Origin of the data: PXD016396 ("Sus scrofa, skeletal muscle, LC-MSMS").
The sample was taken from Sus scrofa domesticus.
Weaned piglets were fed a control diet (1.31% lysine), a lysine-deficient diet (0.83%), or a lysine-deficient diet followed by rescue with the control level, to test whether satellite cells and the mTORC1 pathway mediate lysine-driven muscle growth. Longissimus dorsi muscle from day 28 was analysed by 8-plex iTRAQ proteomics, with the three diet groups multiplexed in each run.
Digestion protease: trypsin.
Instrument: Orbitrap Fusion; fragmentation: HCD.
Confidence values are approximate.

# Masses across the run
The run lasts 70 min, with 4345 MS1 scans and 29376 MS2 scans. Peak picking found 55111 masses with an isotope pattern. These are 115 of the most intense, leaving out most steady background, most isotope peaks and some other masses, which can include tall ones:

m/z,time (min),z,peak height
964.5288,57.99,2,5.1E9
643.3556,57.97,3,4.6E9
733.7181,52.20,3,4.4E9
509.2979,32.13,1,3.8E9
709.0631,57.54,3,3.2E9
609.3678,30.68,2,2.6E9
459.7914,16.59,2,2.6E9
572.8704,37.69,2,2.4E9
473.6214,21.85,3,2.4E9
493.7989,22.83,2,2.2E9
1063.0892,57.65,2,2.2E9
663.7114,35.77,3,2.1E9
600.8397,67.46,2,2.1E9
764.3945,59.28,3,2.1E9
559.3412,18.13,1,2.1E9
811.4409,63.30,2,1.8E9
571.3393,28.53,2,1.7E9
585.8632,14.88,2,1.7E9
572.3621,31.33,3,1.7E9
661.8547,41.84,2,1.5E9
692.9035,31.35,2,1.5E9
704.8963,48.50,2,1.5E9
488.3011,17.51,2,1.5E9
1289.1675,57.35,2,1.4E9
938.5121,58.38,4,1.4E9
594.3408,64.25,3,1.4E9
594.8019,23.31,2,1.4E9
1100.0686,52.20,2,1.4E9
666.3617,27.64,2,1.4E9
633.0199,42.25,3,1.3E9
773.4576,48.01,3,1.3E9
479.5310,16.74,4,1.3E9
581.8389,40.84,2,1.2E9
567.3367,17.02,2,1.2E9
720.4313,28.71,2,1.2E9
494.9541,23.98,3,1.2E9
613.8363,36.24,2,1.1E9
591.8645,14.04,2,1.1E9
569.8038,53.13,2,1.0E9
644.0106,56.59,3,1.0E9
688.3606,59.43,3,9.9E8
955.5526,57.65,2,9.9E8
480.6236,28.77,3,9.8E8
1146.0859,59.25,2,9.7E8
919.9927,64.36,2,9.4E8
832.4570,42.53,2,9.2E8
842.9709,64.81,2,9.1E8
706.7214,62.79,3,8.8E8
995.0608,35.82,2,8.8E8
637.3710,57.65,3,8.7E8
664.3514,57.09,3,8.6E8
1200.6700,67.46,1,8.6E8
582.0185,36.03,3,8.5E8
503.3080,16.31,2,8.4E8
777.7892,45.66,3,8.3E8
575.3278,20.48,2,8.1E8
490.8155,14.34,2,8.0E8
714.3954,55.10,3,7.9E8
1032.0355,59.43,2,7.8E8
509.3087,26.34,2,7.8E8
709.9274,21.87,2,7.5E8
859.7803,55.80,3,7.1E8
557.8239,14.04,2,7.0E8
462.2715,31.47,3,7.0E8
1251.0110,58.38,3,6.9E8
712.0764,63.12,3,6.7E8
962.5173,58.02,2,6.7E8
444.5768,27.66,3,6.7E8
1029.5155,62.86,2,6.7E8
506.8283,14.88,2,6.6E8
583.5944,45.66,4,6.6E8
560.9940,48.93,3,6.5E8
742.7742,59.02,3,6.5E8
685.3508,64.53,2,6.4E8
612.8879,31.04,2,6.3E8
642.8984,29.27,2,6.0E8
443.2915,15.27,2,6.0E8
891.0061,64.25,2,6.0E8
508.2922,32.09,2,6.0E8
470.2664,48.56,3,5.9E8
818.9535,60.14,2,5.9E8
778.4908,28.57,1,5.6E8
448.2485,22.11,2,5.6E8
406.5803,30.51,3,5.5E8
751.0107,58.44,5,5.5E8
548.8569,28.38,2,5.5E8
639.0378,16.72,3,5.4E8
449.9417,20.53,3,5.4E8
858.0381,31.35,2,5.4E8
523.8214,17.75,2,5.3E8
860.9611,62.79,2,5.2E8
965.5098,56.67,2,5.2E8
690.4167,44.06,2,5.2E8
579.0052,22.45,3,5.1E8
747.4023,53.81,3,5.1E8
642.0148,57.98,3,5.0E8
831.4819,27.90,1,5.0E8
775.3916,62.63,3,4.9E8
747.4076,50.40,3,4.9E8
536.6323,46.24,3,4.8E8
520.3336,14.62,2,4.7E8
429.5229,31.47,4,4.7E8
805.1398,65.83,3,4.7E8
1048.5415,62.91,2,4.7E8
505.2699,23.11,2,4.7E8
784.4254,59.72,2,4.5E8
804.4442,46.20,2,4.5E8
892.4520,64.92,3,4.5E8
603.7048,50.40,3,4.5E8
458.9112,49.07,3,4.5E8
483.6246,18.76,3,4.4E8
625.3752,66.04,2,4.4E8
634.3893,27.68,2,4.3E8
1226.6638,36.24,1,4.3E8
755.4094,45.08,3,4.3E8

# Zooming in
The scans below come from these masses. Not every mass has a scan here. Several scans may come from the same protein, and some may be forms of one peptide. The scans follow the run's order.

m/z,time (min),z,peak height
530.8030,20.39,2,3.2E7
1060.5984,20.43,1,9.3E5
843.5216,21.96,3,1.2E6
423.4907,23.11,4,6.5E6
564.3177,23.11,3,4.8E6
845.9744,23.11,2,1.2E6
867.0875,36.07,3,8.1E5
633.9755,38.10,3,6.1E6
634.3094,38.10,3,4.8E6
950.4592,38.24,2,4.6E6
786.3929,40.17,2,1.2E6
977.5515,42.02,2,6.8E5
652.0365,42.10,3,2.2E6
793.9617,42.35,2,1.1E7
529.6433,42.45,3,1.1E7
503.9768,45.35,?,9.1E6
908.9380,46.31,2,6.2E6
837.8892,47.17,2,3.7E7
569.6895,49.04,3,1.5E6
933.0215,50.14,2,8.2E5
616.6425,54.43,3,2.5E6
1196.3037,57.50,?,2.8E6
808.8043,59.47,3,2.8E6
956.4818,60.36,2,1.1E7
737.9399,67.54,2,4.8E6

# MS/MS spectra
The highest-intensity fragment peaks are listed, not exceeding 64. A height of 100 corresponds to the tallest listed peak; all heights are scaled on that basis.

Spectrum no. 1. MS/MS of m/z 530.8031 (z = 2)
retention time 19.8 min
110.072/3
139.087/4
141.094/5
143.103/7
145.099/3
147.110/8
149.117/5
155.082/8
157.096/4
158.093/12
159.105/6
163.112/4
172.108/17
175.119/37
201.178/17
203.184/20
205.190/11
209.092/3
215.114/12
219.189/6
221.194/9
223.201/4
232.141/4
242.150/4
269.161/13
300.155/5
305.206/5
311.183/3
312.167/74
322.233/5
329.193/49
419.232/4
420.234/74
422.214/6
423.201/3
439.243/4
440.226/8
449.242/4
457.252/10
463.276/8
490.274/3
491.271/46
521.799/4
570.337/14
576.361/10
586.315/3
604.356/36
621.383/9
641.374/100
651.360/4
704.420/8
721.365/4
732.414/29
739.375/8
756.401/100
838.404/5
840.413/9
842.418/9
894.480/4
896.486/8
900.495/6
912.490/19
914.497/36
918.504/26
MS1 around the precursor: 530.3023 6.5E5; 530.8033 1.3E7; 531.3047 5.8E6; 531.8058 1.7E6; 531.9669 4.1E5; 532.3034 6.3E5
ID: (itraq8)-DALQPGR
Reliability: near certain, 99%
From: Fructose-1,6-bisphosphatase isozyme 2 (FBP2, A0A287AY74)
Peaks accounted for: 155.08 -> int(PG) | 158.09 -> y1-NH3 | 175.12 -> y1 | 215.11 -> y2-NH3 | 232.14 -> y2 | 242.15 -> int(LQ) | 311.18 -> y3-H2O | 312.17 -> y3-NH3 | 329.19 -> y3 | 439.24 -> y4-H2O | 440.23 -> y4-NH3 | 457.25 -> y4 | 491.27 -> b2 | 521.80 -> parent-H2O++ | 570.34 -> y5 | 576.36 -> a3 | 604.36 -> b3 | 641.37 -> y6 | 732.41 -> b4

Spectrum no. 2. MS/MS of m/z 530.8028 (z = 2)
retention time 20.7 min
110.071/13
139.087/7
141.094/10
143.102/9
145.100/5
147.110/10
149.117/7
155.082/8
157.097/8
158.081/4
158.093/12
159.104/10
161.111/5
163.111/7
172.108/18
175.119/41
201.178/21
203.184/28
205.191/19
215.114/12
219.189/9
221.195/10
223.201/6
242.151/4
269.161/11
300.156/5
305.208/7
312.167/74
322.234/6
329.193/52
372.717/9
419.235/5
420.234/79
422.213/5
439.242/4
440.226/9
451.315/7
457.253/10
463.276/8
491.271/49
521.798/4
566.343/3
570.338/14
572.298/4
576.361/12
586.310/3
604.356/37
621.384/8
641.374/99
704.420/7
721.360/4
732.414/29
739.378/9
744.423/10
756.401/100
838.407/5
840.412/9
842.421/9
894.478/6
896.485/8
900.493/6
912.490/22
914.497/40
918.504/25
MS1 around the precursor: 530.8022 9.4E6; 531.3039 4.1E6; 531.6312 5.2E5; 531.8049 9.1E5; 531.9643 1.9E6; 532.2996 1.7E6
Same precursor as scan 1. The peaks in common include that scan's b2, b3, b4, y1, y3, y4, y5 and y6.
ID: (itraq8)-DALQPGR
Reliability: near certain, 98%
From: Fructose-1,6-bisphosphatase isozyme 2 (FBP2, A0A287AY74)
Peaks accounted for: 155.08 -> int(PG) | 158.09 -> y1-NH3 | 175.12 -> y1 | 215.11 -> y2-NH3 | 242.15 -> int(LQ) | 312.17 -> y3-NH3 | 329.19 -> y3 | 420.23 -> b1 | 439.24 -> y4-H2O | 440.23 -> y4-NH3 | 457.25 -> y4 | 463.28 -> a2 | 491.27 -> b2 | 521.80 -> parent-H2O++ | 570.34 -> y5 | 576.36 -> a3 | 604.36 -> b3 | 641.37 -> y6 | 732.41 -> b4

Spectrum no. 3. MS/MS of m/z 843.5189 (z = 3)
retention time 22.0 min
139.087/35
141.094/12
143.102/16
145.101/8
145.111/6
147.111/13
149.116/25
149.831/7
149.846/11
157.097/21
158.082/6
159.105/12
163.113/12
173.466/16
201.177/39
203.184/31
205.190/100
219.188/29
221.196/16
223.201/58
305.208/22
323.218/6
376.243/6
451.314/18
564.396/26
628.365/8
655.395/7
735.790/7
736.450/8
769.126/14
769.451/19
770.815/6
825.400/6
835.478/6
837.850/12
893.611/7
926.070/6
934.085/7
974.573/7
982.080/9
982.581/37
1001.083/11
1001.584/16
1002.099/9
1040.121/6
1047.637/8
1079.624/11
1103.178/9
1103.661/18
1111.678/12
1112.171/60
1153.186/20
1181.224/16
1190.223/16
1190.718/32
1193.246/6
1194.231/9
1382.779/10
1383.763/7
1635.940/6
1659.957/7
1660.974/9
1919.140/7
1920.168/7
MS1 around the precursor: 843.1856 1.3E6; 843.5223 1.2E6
ID: (itraq8)-K(itraq8)RPPAK(itraq8)EEDLK(itraq8) via the M+1 peak
Reliability: toss-up, 50%
From: Musculoskeletal embryonic nuclear protein 1 (MUSTN1, E7BXW9), if the peptide is right
Peaks accounted for: 305.21 -> whole tag | 451.31 -> y1 | 564.40 -> y2 | 769.45 -> y8++ | 893.61 -> b2 | 982.58 -> b9++

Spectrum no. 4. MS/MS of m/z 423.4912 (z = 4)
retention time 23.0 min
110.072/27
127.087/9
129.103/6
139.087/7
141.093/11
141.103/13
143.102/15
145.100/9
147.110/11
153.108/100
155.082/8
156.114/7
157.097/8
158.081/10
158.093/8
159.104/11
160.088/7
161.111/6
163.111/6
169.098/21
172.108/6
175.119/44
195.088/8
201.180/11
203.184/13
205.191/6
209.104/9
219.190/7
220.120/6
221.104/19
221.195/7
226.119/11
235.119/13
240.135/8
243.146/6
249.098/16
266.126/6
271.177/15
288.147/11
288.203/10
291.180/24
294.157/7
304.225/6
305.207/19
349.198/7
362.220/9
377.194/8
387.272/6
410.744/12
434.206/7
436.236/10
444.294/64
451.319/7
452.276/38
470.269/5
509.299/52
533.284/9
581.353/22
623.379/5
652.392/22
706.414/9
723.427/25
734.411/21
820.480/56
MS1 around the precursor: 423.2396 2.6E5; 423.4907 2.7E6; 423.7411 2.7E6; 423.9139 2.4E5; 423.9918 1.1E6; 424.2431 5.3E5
ID: (itraq8)-FGPQHPAAHGVLR
Reliability: near certain, 99%
From: NADH dehydrogenase [ubiquinone] iron-sulfur protein 2, mitochondrial (A0A480XQH6)
Peaks accounted for: 110.07 -> imm(H) | 127.09 -> int(GP-CO) | 129.10 -> int(GV-CO) | 141.10 -> int(PA-CO) | 155.08 -> int(GP) | 157.10 -> int(GV) | 158.09 -> y1-NH3 | 169.10 -> int(PA) | 175.12 -> y1 | 195.09 -> int(HG) | 209.10 -> int(AH) | 226.12 -> int(PQ) | 235.12 -> int(HP) | 240.14 -> int(PAA) | 266.13 -> int(QH) | 271.18 -> y2-NH3 | 288.20 -> y2 | 291.18 -> y5++ | 294.16 -> int(HGV) | 362.22 -> y7++ | 377.19 -> int(HPAA) | 387.27 -> y3 | 410.74 -> y8++ | 436.24 -> b5++ | 444.29 -> y4 | 509.30 -> b2 | 533.28 -> int(PAAHGV) | 581.35 -> y5 | 652.39 -> y6 | 723.43 -> y7 | 734.41 -> b4 | 820.48 -> y8

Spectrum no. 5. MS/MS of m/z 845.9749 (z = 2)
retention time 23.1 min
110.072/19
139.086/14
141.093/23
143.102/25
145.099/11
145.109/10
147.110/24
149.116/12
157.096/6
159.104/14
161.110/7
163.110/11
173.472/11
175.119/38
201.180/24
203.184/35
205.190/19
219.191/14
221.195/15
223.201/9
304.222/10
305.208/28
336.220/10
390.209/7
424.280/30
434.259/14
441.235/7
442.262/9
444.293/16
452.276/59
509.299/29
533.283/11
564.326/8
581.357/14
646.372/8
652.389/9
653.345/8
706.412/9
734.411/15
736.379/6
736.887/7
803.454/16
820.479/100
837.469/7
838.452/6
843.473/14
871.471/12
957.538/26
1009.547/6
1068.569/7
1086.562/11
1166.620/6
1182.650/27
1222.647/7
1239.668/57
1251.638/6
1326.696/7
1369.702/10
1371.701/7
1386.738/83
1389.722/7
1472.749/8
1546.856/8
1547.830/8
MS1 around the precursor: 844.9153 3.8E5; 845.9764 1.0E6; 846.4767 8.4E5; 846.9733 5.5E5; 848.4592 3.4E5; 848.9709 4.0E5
The same neutral mass as scan 4, in a different charge state and at about the same time. Shared peaks include that scan's b2, b4, y1, y4, y5, y6 and y8.
ID: (itraq8)-FGPQHPAAHGVLR
Reliability: near certain, 99%
From: NADH dehydrogenase [ubiquinone] iron-sulfur protein 2, mitochondrial (A0A480XQH6)
Peaks accounted for: 110.07 -> imm(H) | 157.10 -> int(GV) | 175.12 -> y1 | 424.28 -> a1 | 444.29 -> y4 | 452.28 -> b1 | 509.30 -> b2 | 533.28 -> int(PAAHGV) | 564.33 -> y5-NH3 | 581.36 -> y5 | 652.39 -> y6 | 734.41 -> b4 | 803.45 -> y8-NH3 | 820.48 -> y8 | 837.47 -> parent-NH3++ | 843.47 -> a5 | 871.47 -> b5 | 957.54 -> y9 | 1068.57 -> y10-NH3 | 1182.65 -> y11 | 1222.65 -> y12-NH3 | 1239.67 -> y12 | 1386.74 -> b11-NH3

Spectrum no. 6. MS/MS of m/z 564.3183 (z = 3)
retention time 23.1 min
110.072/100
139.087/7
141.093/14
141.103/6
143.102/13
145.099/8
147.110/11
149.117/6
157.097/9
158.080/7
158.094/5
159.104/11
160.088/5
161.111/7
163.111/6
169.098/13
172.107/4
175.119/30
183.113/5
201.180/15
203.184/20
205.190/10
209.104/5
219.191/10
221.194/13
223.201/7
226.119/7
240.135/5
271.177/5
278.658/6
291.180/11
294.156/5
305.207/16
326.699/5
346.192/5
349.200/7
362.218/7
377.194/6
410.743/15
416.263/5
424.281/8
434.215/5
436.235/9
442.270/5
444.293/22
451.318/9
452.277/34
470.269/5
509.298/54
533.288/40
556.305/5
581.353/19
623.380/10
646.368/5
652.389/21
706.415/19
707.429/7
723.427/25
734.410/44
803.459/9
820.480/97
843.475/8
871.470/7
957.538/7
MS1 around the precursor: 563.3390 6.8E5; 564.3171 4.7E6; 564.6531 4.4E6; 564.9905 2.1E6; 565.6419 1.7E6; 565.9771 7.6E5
The same neutral mass as scan 5, at another charge and at about the same time. Shared peaks include scan 5's b4, b5, y1, y4, y5, y6, y8 and y9.
ID: (itraq8)-FGPQHPAAHGVLR
Reliability: near certain, 99%
From: NADH dehydrogenase [ubiquinone] iron-sulfur protein 2, mitochondrial (A0A480XQH6)
Peaks accounted for: 110.07 -> imm(H) | 141.10 -> int(PA-CO) | 157.10 -> int(GV) | 158.09 -> y1-NH3 | 169.10 -> int(PA) | 175.12 -> y1 | 209.10 -> int(AH) | 226.12 -> int(PQ) | 240.14 -> int(PAA) | 271.18 -> y2-NH3 | 291.18 -> y5++ | 294.16 -> int(HGV) | 326.70 -> y6++ | 362.22 -> y7++ | 377.19 -> int(HPAA) | 410.74 -> y8++ | 434.22 -> int(QHPA) | 444.29 -> y4 | 452.28 -> b1 | 509.30 -> b2 | 581.35 -> y5 | 652.39 -> y6 | 706.42 -> a4 | 723.43 -> y7 | 734.41 -> b4 | 803.46 -> y8-NH3 | 820.48 -> y8 | 843.48 -> a5 | 871.47 -> b5 | 957.54 -> y9

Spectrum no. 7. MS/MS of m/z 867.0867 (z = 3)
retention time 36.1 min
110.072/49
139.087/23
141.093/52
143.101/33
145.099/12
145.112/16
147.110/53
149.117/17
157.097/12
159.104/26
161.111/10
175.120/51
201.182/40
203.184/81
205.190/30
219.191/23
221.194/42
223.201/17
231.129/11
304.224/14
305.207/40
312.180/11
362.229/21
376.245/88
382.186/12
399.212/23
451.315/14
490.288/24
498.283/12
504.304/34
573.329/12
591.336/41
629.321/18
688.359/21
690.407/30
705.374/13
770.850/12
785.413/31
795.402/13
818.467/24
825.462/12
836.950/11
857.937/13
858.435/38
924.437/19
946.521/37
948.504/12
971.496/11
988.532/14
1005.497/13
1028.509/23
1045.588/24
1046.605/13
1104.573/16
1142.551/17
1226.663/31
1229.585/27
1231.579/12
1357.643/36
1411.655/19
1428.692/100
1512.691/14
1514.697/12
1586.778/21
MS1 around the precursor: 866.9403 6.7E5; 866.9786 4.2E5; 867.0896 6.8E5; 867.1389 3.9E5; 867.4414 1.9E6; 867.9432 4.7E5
ID: (itraq8)-SC(cam)SGVEFSTSGHAYTDTGK(itraq8)
Reliability: very likely, 90%
From: Non-selective voltage-gated ion channel VDAC3 (VDAC3, Q29380)
Peaks accounted for: 110.07 -> imm(H) | 451.32 -> y1 | 770.85 -> b12++ | 795.40 -> b5 | 825.46 -> y5 | 924.44 -> b6 | 971.50 -> y6-NH3 | 988.53 -> y6

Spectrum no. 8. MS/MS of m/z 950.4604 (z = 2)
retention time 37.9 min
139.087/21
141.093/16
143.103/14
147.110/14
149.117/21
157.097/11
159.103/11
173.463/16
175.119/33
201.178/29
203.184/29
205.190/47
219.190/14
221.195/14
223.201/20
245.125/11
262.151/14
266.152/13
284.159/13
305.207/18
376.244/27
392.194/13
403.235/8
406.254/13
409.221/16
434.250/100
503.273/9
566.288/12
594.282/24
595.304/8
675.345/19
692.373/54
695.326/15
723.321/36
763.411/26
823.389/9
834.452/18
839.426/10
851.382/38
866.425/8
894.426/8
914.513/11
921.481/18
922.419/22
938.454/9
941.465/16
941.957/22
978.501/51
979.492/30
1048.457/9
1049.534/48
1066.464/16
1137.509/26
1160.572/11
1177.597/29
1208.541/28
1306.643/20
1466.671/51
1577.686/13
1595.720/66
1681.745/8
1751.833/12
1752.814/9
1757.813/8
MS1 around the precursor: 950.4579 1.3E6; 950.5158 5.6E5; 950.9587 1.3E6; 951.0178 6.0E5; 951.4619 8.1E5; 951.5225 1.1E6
ID: (itraq8)-EC(cam)EQAGSAAPSVFSR
Reliability: near certain, 99%
From: Musculoskeletal embryonic nuclear protein 1 (MUSTN1, E7BXW9)
Peaks accounted for: 175.12 -> y1 | 245.13 -> y2-NH3 | 262.15 -> y2 | 266.15 -> int(PSV-H2O) | 284.16 -> int(PSV) | 392.19 -> y3-NH3 | 406.25 -> a1 | 409.22 -> y3 | 434.25 -> b1 | 566.29 -> a2 | 594.28 -> b2 | 675.35 -> y6-NH3 | 692.37 -> y6 | 695.33 -> a3 | 723.32 -> b3 | 763.41 -> y7 | 823.39 -> a4 | 834.45 -> y8 | 851.38 -> b4 | 894.43 -> a5 | 921.48 -> y9 | 922.42 -> b5 | 941.47 -> parent-H2O++ | 941.96 -> parent-NH3++ | 978.50 -> y10 | 1048.46 -> b7-H2O | 1049.53 -> y11 | 1066.46 -> b7 | 1137.51 -> b8 | 1160.57 -> y12-NH3 | 1177.60 -> y12 | 1208.54 -> b9 | 1306.64 -> y13 | 1466.67 -> y14

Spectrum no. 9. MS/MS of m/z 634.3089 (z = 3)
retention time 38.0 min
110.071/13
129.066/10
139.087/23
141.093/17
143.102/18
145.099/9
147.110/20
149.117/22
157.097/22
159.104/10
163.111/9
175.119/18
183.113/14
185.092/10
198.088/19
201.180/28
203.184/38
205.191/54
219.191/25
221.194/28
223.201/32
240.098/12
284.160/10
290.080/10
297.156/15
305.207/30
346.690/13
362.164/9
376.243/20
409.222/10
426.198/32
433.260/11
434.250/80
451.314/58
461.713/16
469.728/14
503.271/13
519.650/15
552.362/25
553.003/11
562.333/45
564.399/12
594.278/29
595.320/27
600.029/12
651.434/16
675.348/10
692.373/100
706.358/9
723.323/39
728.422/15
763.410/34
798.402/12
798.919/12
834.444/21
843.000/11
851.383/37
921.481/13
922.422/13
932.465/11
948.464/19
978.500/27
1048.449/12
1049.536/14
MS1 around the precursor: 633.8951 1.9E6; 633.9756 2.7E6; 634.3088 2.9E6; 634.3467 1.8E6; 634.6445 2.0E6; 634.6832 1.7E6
ID: (itraq8)-EC(cam)EQAGSAAPSVFSR via the M+1 peak
Reliability: near certain, 99%
From: Musculoskeletal embryonic nuclear protein 1 (MUSTN1, E7BXW9)
Peaks accounted for: 175.12 -> y1 | 284.16 -> int(PSV) | 346.69 -> y6++ | 409.22 -> y3 | 434.25 -> b1 | 594.28 -> b2 | 595.32 -> y5 | 675.35 -> y6-NH3 | 692.37 -> y6 | 723.32 -> b3 | 763.41 -> y7 | 834.44 -> y8 | 851.38 -> b4 | 921.48 -> y9 | 922.42 -> b5 | 978.50 -> y10 | 1049.54 -> y11

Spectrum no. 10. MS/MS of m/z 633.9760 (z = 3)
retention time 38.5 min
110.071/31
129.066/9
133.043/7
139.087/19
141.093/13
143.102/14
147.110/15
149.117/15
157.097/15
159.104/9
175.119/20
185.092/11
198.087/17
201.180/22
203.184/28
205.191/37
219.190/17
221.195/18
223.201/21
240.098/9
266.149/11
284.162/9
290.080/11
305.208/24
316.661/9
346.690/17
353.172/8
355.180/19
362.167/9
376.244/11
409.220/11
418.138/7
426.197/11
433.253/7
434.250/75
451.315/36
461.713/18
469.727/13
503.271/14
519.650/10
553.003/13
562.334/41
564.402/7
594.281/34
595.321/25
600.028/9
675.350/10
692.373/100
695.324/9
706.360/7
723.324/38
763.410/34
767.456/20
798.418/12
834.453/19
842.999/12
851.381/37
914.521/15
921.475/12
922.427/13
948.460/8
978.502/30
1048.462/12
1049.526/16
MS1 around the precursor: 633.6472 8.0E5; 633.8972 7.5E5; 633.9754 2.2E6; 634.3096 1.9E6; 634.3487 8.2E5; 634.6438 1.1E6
The same neutral mass as scan 8, at another charge. The peaks in common include scan 8's y1, y3, y6, y7, y8, y9, y10 and y11.
ID: (itraq8)-EC(cam)EQAGSAAPSVFSR
Reliability: near certain, 99%
From: Musculoskeletal embryonic nuclear protein 1 (MUSTN1, E7BXW9)
Peaks accounted for: 129.07 -> int(AG) | 133.04 -> imm(C(cam)) | 157.10 -> int(PS-CO) | 175.12 -> y1 | 185.09 -> int(PS) | 266.15 -> int(PSV-H2O) | 284.16 -> int(PSV) | 290.08 -> int(C(cam)E) | 346.69 -> y6++ | 409.22 -> y3 | 418.14 -> int(C(cam)EQ) | 434.25 -> b1 | 594.28 -> b2 | 595.32 -> y5 | 675.35 -> y6-NH3 | 692.37 -> y6 | 695.32 -> a3 | 723.32 -> b3 | 763.41 -> y7 | 834.45 -> y8 | 851.38 -> b4 | 921.48 -> y9 | 922.43 -> b5 | 978.50 -> y10 | 1048.46 -> b7-H2O | 1049.53 -> y11

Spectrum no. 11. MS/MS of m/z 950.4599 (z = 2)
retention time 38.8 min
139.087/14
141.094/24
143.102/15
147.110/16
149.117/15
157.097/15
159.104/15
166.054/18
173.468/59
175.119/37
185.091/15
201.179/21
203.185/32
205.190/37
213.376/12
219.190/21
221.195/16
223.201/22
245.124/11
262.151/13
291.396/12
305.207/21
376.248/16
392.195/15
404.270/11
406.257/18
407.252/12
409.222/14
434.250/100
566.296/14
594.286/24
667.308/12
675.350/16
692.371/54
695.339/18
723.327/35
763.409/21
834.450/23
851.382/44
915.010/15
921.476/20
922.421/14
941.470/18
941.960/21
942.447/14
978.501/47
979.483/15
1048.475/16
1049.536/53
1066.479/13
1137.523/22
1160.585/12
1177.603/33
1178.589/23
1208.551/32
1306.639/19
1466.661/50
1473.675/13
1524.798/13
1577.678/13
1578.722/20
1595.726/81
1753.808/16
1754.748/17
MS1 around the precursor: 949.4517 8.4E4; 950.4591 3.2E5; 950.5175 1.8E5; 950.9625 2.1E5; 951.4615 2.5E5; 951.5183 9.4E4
Same neutral mass as scan 10, at another charge and at about the same time. Recurring here: scan 10's y1, y3, y6, y7, y8, y9, y10 and y11.
ID: (itraq8)-EC(cam)EQAGSAAPSVFSR
Reliability: near certain, 99%
From: Musculoskeletal embryonic nuclear protein 1 (MUSTN1, E7BXW9)
Peaks accounted for: 157.10 -> int(PS-CO) | 175.12 -> y1 | 185.09 -> int(PS) | 245.12 -> y2-NH3 | 262.15 -> y2 | 392.20 -> y3-NH3 | 406.26 -> a1 | 409.22 -> y3 | 434.25 -> b1 | 566.30 -> a2 | 594.29 -> b2 | 675.35 -> y6-NH3 | 692.37 -> y6 | 695.34 -> a3 | 723.33 -> b3 | 763.41 -> y7 | 834.45 -> y8 | 851.38 -> b4 | 921.48 -> y9 | 922.42 -> b5 | 978.50 -> y10 | 1048.48 -> b7-H2O | 1049.54 -> y11 | 1066.48 -> b7 | 1137.52 -> b8 | 1177.60 -> y12 | 1208.55 -> b9 | 1306.64 -> y13 | 1466.66 -> y14

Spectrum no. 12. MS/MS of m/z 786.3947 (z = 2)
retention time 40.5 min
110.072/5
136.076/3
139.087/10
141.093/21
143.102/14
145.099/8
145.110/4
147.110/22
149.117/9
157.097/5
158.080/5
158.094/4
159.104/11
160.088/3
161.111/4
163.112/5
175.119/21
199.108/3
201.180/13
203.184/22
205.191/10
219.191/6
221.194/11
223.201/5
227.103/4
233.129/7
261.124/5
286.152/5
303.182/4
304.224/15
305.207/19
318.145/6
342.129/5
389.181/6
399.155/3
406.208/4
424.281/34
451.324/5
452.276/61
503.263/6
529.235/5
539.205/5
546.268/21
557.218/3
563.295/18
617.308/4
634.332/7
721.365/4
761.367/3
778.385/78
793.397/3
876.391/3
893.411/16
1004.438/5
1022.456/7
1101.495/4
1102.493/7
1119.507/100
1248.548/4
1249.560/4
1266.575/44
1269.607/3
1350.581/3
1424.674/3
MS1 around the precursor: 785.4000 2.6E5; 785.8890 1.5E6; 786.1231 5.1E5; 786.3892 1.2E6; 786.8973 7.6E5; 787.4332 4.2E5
ID: (itraq8)-FPEDGSAPYGAR via the M+1 peak
Reliability: near certain, 99%
From: Fructose-1,6-bisphosphatase isozyme 2 (FBP2, A0A287AY74)
Peaks accounted for: 136.08 -> imm(Y) | 158.09 -> y1-NH3 | 175.12 -> y1 | 199.11 -> int(PE-CO) | 227.10 -> int(PE) | 233.13 -> int(PY-CO) | 261.12 -> int(PY) | 286.15 -> y3-NH3 | 303.18 -> y3 | 318.15 -> int(PYG) | 342.13 -> int(PED) | 389.18 -> int(APYG) | 399.16 -> int(PEDG) | 546.27 -> y5-NH3 | 557.22 -> int(PEDGSA) | 563.30 -> y5 | 617.31 -> y6-NH3 | 634.33 -> y6 | 721.37 -> y7 | 778.39 -> y8 | 793.40 -> b4 | 876.39 -> y9-NH3 | 893.41 -> y9 | 1004.44 -> y10-H2O | 1022.46 -> y10 | 1101.50 -> y11-H2O | 1102.49 -> y11-H2O iso1 | 1119.51 -> y11

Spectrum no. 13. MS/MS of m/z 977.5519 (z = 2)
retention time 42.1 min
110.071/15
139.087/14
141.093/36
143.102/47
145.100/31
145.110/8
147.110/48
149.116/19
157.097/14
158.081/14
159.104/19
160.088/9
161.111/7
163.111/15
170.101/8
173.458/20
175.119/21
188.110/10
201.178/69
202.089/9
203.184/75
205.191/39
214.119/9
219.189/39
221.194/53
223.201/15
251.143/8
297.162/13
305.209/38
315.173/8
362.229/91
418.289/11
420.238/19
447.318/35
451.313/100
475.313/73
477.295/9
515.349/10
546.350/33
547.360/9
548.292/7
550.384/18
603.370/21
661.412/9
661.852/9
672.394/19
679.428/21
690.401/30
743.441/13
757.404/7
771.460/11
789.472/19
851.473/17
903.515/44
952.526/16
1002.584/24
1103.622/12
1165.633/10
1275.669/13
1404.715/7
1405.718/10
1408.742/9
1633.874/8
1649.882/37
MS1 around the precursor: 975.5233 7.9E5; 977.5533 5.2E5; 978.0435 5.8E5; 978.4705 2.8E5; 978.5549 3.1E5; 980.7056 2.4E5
ID: (itraq8)-GIAGSVNVTGDEVK(itraq8)
Reliability: near certain, 99%
From: Fructose-1,6-bisphosphatase isozyme 2 (FBP2, A0A287AY74)
Peaks accounted for: 214.12 -> int(VN) | 305.21 -> whole tag | 362.23 -> b1 | 447.32 -> a2 | 451.31 -> y1 | 475.31 -> b2 | 546.35 -> b3 | 550.38 -> y2 | 603.37 -> b4 | 661.41 -> y3-H2O | 672.39 -> b5-H2O | 679.43 -> y3 | 690.40 -> b5 | 771.46 -> b6-H2O | 789.47 -> b6 | 851.47 -> y5 | 903.52 -> b7 | 952.53 -> y6 | 1002.58 -> b8 | 1103.62 -> b9 | 1165.63 -> y8 | 1275.67 -> b11 | 1404.72 -> b12 | 1405.72 -> b12 iso1 | 1408.74 -> y11

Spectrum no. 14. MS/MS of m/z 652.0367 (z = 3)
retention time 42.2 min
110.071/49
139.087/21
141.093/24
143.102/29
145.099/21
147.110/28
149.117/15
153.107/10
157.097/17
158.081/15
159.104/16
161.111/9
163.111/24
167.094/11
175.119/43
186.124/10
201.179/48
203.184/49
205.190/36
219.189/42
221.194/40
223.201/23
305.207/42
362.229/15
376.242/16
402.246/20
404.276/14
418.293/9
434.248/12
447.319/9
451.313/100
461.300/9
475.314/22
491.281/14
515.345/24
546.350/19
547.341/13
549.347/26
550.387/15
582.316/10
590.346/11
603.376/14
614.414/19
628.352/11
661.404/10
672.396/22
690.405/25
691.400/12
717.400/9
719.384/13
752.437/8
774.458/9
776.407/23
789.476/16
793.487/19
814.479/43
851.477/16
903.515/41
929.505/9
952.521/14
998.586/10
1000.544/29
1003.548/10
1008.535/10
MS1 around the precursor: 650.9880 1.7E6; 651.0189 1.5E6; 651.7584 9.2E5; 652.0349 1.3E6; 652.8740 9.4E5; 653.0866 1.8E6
Same neutral mass as scan 13, at another charge and at about the same time. Recurring here: that scan's b4, b5, b6, b7, y1, y2, y5 and y6.
ID: (itraq8)-GIAGSVNVTGDEVK(itraq8)
Reliability: near certain, 99%
From: Fructose-1,6-bisphosphatase isozyme 2 (FBP2, A0A287AY74)
Peaks accounted for: 362.23 -> b1 | 447.32 -> a2 | 451.31 -> y1 | 475.31 -> b2 | 546.35 -> b3 | 550.39 -> y2 | 603.38 -> b4 | 672.40 -> b5-H2O | 690.41 -> b5 | 789.48 -> b6 | 851.48 -> y5 | 903.52 -> b7 | 952.52 -> y6

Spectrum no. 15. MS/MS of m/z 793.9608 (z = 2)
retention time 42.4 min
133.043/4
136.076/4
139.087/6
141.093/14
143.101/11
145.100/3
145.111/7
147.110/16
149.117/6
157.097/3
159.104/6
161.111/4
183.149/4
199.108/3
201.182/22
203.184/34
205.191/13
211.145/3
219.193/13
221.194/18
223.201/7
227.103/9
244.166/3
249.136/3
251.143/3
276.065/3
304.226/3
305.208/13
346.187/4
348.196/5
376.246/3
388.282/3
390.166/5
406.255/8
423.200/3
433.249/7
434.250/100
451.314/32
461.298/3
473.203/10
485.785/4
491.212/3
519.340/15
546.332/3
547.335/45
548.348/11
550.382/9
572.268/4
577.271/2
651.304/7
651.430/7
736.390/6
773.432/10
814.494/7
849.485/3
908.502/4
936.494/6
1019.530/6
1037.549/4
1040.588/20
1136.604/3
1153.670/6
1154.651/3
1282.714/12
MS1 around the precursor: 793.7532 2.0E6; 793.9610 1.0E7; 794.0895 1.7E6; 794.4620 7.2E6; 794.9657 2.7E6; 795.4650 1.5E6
ID: (itraq8)-ELPEYTVK(itraq8)
Reliability: near certain, 99%
From: Vitamin D-binding protein (GC, A0A8D0T3D6)
Peaks accounted for: 136.08 -> imm(Y) | 183.15 -> int(LP-CO) | 199.11 -> int(PE-CO) | 211.15 -> int(LP) | 227.10 -> int(PE) | 305.21 -> whole tag | 390.17 -> int(PEY) | 406.26 -> a1 | 434.25 -> b1 | 451.31 -> y1 | 491.21 -> int(PEYT) | 519.34 -> a2 | 547.34 -> b2 | 550.38 -> y2 | 651.43 -> y3 | 773.43 -> b4 | 814.49 -> y4 | 908.50 -> a5 | 936.49 -> b5 | 1019.53 -> b6-H2O | 1037.55 -> b6 | 1040.59 -> y6 | 1136.60 -> b7 | 1153.67 -> y7

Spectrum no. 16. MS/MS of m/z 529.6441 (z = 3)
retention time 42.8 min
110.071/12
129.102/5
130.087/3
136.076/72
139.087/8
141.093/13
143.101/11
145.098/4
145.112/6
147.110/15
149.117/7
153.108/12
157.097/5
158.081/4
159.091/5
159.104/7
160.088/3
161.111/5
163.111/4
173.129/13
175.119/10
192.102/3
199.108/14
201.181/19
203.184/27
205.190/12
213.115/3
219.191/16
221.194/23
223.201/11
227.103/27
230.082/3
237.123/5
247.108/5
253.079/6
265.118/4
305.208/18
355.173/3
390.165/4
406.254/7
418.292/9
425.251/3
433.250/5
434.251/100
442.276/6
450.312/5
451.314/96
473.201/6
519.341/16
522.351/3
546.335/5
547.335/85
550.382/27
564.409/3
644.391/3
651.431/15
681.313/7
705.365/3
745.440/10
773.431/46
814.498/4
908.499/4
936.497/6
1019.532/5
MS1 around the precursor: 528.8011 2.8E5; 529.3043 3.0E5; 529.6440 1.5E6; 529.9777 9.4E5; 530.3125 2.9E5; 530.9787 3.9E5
Same neutral mass as scan 15, in a different charge state and at about the same time. Shared peaks include that scan's b1, b2, b4, b5, y1, y2, y3 and y4.
ID: (itraq8)-ELPEYTVK(itraq8)
Reliability: near certain, 99%
From: Vitamin D-binding protein (GC, A0A8D0T3D6)
Peaks accounted for: 136.08 -> imm(Y) | 199.11 -> int(PE-CO) | 227.10 -> int(PE) | 237.12 -> int(YT-CO) | 247.11 -> int(YT-H2O) | 265.12 -> int(YT) | 390.17 -> int(PEY) | 406.25 -> a1 | 434.25 -> b1 | 451.31 -> y1 | 519.34 -> a2 | 547.34 -> b2 | 550.38 -> y2 | 644.39 -> b3 | 651.43 -> y3 | 745.44 -> a4 | 773.43 -> b4 | 814.50 -> y4 | 908.50 -> a5 | 936.50 -> b5 | 1019.53 -> b6-H2O

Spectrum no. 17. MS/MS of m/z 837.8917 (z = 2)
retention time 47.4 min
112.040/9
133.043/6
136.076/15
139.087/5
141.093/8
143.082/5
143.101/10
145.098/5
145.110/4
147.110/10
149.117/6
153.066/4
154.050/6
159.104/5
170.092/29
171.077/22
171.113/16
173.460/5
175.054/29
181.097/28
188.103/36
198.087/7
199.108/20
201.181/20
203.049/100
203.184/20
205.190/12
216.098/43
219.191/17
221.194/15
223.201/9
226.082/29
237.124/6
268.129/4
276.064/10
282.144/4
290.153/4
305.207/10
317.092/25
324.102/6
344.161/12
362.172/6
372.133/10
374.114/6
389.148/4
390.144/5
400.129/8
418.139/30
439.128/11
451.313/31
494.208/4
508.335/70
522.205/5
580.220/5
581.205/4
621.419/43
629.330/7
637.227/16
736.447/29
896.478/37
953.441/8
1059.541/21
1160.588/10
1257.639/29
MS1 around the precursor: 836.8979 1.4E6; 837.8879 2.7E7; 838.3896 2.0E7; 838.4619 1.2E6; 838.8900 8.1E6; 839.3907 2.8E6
ID: (ac)-C(cam)NTPTYC(cam)DLGK(itraq8)
Reliability: near certain, 99%
From: Non-selective voltage-gated ion channel VDAC3 (VDAC3, Q29380)
Peaks accounted for: 133.04 -> imm(C(cam)) | 136.08 -> imm(Y) | 171.11 -> int(LG) | 175.05 -> a1 | 181.10 -> int(TP-H2O) | 188.10 -> int(NT-CO) | 198.09 -> int(NT-H2O) | 199.11 -> int(TP) | 203.05 -> b1 | 216.10 -> int(NT) | 276.06 -> int(C(cam)D) | 317.09 -> b2 | 324.10 -> int(YC(cam)) | 344.16 -> int(PTY-H2O) | 362.17 -> int(PTY) | 389.15 -> int(C(cam)DL) | 390.14 -> a3 | 400.13 -> b3-H2O | 418.14 -> b3 | 439.13 -> int(YC(cam)D) | 451.31 -> y1 | 508.34 -> y2 | 621.42 -> y3 | 629.33 -> y8++ | 637.23 -> int(PTYC(cam)D) | 736.45 -> y4 | 896.48 -> y5 | 1059.54 -> y6 | 1160.59 -> y7 | 1257.64 -> y8

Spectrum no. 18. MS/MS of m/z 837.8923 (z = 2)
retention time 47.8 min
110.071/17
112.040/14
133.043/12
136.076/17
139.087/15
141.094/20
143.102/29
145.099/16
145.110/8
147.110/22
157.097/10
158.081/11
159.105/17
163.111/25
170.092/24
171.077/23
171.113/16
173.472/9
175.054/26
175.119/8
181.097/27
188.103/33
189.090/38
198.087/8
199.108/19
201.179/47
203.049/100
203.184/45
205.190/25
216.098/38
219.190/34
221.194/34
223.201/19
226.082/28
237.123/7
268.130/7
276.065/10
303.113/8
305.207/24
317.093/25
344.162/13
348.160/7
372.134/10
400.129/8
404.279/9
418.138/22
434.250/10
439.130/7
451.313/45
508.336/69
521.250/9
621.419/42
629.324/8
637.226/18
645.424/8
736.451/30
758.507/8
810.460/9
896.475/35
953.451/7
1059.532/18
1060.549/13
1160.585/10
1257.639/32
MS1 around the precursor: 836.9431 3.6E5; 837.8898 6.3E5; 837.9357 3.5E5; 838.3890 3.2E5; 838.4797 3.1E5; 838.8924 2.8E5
Same precursor as scan 17 and at about the same time. Shared peaks include that scan's y2, y3, y4, y5, y6, y7, y8 and y8++.
ID: (ac)-C(cam)NTPTYC(cam)DLGK(itraq8)
Reliability: near certain, 99%
From: Non-selective voltage-gated ion channel VDAC3 (VDAC3, Q29380)
Peaks accounted for: 133.04 -> imm(C(cam)) | 136.08 -> imm(Y) | 175.05 -> a1 | 203.05 -> b1 | 317.09 -> b2 | 400.13 -> b3-H2O | 418.14 -> b3 | 451.31 -> y1 | 508.34 -> y2 | 621.42 -> y3 | 629.32 -> y8++ | 637.23 -> int(PTYC(cam)D) | 736.45 -> y4 | 896.48 -> y5 | 1059.53 -> y6 | 1160.59 -> y7 | 1257.64 -> y8

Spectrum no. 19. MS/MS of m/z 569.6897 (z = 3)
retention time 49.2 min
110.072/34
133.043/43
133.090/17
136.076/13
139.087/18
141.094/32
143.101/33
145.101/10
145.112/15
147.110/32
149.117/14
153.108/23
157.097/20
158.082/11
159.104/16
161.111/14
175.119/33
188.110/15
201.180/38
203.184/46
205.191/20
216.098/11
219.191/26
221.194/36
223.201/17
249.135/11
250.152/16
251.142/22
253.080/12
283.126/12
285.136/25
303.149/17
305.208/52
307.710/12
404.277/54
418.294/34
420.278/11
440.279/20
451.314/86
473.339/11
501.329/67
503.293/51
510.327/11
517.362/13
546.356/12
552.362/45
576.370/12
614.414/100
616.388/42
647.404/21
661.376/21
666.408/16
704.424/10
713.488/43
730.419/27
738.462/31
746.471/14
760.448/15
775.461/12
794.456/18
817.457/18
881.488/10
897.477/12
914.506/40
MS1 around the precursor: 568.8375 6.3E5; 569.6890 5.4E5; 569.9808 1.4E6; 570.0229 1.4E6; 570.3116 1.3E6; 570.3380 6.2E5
ID: (itraq8)-PVLVLSQNTK(itraq8)
Reliability: near certain, 98%
From: T-complex protein 1 subunit gamma (A0A480WDC3)
Peaks accounted for: 305.21 -> whole tag | 451.31 -> y1 | 473.34 -> a2 | 501.33 -> b2 | 552.36 -> y2 | 614.41 -> b3 | 666.41 -> y3 | 713.49 -> b4 | 794.46 -> y4 | 881.49 -> y5

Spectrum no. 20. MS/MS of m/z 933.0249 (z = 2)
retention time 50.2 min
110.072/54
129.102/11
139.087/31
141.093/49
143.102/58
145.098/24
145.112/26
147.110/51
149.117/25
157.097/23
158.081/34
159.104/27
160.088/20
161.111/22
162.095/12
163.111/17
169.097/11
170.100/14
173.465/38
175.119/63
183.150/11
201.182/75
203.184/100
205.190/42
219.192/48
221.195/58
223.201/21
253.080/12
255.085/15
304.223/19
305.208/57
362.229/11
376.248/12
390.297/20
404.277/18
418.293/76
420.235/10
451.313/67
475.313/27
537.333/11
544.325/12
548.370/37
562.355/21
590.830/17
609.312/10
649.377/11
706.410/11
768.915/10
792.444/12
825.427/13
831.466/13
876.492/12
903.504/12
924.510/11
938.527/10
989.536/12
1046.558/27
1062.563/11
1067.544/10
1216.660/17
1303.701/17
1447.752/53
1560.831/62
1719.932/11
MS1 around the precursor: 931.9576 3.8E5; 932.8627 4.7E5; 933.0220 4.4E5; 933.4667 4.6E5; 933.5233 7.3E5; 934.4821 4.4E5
ID: (itraq8)-LGSSGLGSASSIQAAVR
Reliability: near certain, 99%
From: E3 ubiquitin-protein ligase HUWE1 (HUWE1, A0A4X1V1Y8)
Peaks accounted for: 175.12 -> y1 | 390.30 -> a1 | 418.29 -> b1 | 475.31 -> b2 | 544.33 -> y5 | 562.36 -> b3 | 649.38 -> b4 | 706.41 -> b5 | 831.47 -> y8 | 876.49 -> b7 | 924.51 -> parent-NH3++ | 989.54 -> y10 | 1046.56 -> y11 | 1216.66 -> y13 | 1303.70 -> y14 | 1447.75 -> y16

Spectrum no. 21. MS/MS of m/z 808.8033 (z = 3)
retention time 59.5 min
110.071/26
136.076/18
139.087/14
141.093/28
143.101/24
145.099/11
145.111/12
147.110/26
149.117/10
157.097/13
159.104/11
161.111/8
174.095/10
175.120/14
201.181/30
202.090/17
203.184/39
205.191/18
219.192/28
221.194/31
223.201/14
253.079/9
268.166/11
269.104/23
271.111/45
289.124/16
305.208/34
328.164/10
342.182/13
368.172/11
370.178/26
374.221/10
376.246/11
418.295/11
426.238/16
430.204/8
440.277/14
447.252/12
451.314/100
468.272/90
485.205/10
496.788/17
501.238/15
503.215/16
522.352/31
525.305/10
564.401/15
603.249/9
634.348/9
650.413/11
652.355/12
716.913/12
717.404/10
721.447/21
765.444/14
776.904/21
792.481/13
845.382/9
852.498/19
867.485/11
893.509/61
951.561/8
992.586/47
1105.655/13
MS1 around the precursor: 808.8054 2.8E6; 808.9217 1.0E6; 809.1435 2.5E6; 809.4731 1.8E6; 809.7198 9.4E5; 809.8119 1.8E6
ID: (itraq8)-YPSLQVIGGNVVTAAQAK(itraq8)
Reliability: near certain, 99%
From: Inosine-5'-monophosphate dehydrogenase (IMPDH, A0A8D1T823)
Peaks accounted for: 136.08 -> imm(Y) | 440.28 -> a1 | 451.31 -> y1 | 468.27 -> b1 | 522.35 -> y2 | 634.35 -> b3-H2O | 650.41 -> y3 | 652.36 -> b3 | 716.91 -> y12++ | 721.45 -> y4 | 765.44 -> b4 | 792.48 -> y5 | 893.51 -> b5 | 992.59 -> b6 | 1105.66 -> b7

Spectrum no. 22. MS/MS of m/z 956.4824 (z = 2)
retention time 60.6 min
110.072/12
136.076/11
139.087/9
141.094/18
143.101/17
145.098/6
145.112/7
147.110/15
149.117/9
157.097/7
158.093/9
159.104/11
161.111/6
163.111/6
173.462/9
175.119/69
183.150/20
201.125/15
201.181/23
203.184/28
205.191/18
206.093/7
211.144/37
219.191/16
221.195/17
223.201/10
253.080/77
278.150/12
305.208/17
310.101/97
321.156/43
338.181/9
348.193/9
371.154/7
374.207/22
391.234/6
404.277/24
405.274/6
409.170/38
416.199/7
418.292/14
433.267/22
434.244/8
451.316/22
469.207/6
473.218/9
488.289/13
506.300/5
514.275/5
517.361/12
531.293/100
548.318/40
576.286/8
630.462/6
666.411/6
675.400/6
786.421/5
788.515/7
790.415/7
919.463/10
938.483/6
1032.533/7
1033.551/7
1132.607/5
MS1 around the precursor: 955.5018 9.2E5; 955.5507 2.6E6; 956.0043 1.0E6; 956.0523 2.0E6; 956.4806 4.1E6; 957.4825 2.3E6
ID: no peptide assigned

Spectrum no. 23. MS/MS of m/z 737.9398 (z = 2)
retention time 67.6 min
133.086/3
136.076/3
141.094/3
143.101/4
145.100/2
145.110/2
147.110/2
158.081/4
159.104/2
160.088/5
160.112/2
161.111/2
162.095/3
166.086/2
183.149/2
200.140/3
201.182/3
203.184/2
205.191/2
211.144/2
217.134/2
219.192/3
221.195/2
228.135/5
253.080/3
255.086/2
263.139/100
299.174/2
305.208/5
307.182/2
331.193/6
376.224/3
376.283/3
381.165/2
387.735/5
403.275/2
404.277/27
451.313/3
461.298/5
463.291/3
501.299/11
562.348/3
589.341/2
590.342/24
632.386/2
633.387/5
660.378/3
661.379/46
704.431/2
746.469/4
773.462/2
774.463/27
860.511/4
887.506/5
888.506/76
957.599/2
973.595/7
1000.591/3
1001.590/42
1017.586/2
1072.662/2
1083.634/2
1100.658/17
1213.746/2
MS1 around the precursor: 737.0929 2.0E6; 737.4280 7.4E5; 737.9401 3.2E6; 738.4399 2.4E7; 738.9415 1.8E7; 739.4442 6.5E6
ID: (itraq8)-LDVLSNALVIN
Reliability: long shot, 10%
Close rivals: (itraq8)-RPSTRRLER (long shot, 10%)
More than one sequence is compatible with the scan.
From: Fructose-1,6-bisphosphatase isozyme 2 (FBP2, A0A287AY74), if the peptide is right
Fragments explained for the first candidate: 228.14 -> y2-H2O | 632.39 -> b3 | 1017.59 -> b7

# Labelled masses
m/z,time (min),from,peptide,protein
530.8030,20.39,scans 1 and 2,(itraq8)-DALQPGR,FBP2
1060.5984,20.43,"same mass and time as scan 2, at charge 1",(itraq8)-DALQPGR,FBP2
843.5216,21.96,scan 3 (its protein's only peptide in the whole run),(itraq8)-K(itraq8)RPPAK(itraq8)EEDLK(itraq8) via the M+1 peak (uncertain),"MUSTN1, if the peptide is right (rests on one peptide)"
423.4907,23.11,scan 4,(itraq8)-FGPQHPAAHGVLR,"NADH dehydrogenase [ubiquinone] iron-sulfur protein 2, mitochondrial (A0A480XQH6)"
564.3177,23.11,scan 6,(itraq8)-FGPQHPAAHGVLR,"NADH dehydrogenase [ubiquinone] iron-sulfur protein 2, mitochondrial (A0A480XQH6)"
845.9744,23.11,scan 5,(itraq8)-FGPQHPAAHGVLR,"NADH dehydrogenase [ubiquinone] iron-sulfur protein 2, mitochondrial (A0A480XQH6)"
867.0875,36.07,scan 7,(itraq8)-SC(cam)SGVEFSTSGHAYTDTGK(itraq8),VDAC3
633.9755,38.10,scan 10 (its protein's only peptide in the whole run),(itraq8)-EC(cam)EQAGSAAPSVFSR,MUSTN1 (rests on one peptide)
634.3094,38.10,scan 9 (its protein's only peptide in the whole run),(itraq8)-EC(cam)EQAGSAAPSVFSR via the M+1 peak,MUSTN1 (rests on one peptide)
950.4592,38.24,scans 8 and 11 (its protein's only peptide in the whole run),(itraq8)-EC(cam)EQAGSAAPSVFSR,MUSTN1 (rests on one peptide)
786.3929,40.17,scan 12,(itraq8)-FPEDGSAPYGAR via the M+1 peak,FBP2
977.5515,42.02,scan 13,(itraq8)-GIAGSVNVTGDEVK(itraq8),FBP2
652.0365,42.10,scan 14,(itraq8)-GIAGSVNVTGDEVK(itraq8),FBP2
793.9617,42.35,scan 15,(itraq8)-ELPEYTVK(itraq8),Vitamin D-binding protein (A0A8D0T3D6)
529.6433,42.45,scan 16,(itraq8)-ELPEYTVK(itraq8),Vitamin D-binding protein (A0A8D0T3D6)
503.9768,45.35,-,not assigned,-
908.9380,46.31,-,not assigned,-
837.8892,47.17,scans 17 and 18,(ac)-C(cam)NTPTYC(cam)DLGK(itraq8),VDAC3
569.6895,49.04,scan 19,(itraq8)-PVLVLSQNTK(itraq8),T-complex protein 1 subunit gamma (A0A480WDC3)
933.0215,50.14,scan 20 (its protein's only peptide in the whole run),(itraq8)-LGSSGLGSASSIQAAVR,HUWE1 (rests on one peptide)
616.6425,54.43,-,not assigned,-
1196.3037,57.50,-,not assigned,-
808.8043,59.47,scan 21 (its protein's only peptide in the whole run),(itraq8)-YPSLQVIGGNVVTAAQAK(itraq8),IMPDH (rests on one peptide)
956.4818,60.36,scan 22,not assigned,-
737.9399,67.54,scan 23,(itraq8)-LDVLSNALVIN (only a guess),"FBP2, if the peptide is right"

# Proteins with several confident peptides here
- Scans 1, 2, 12, 13 and 14: 3 peptides of Fructose-1,6-bisphosphatase isozyme 2 (FBP2, A0A287AY74). These scans cover residues 59-72, 152-158 and 233-244 of its 344 residues. Scan 23 may belong here too.
- Scans 7, 17 and 18: 2 peptides of Non-selective voltage-gated ion channel VDAC3 (VDAC3, Q29380). These scans cover residues 2-12 and 35-53 of its 283 residues.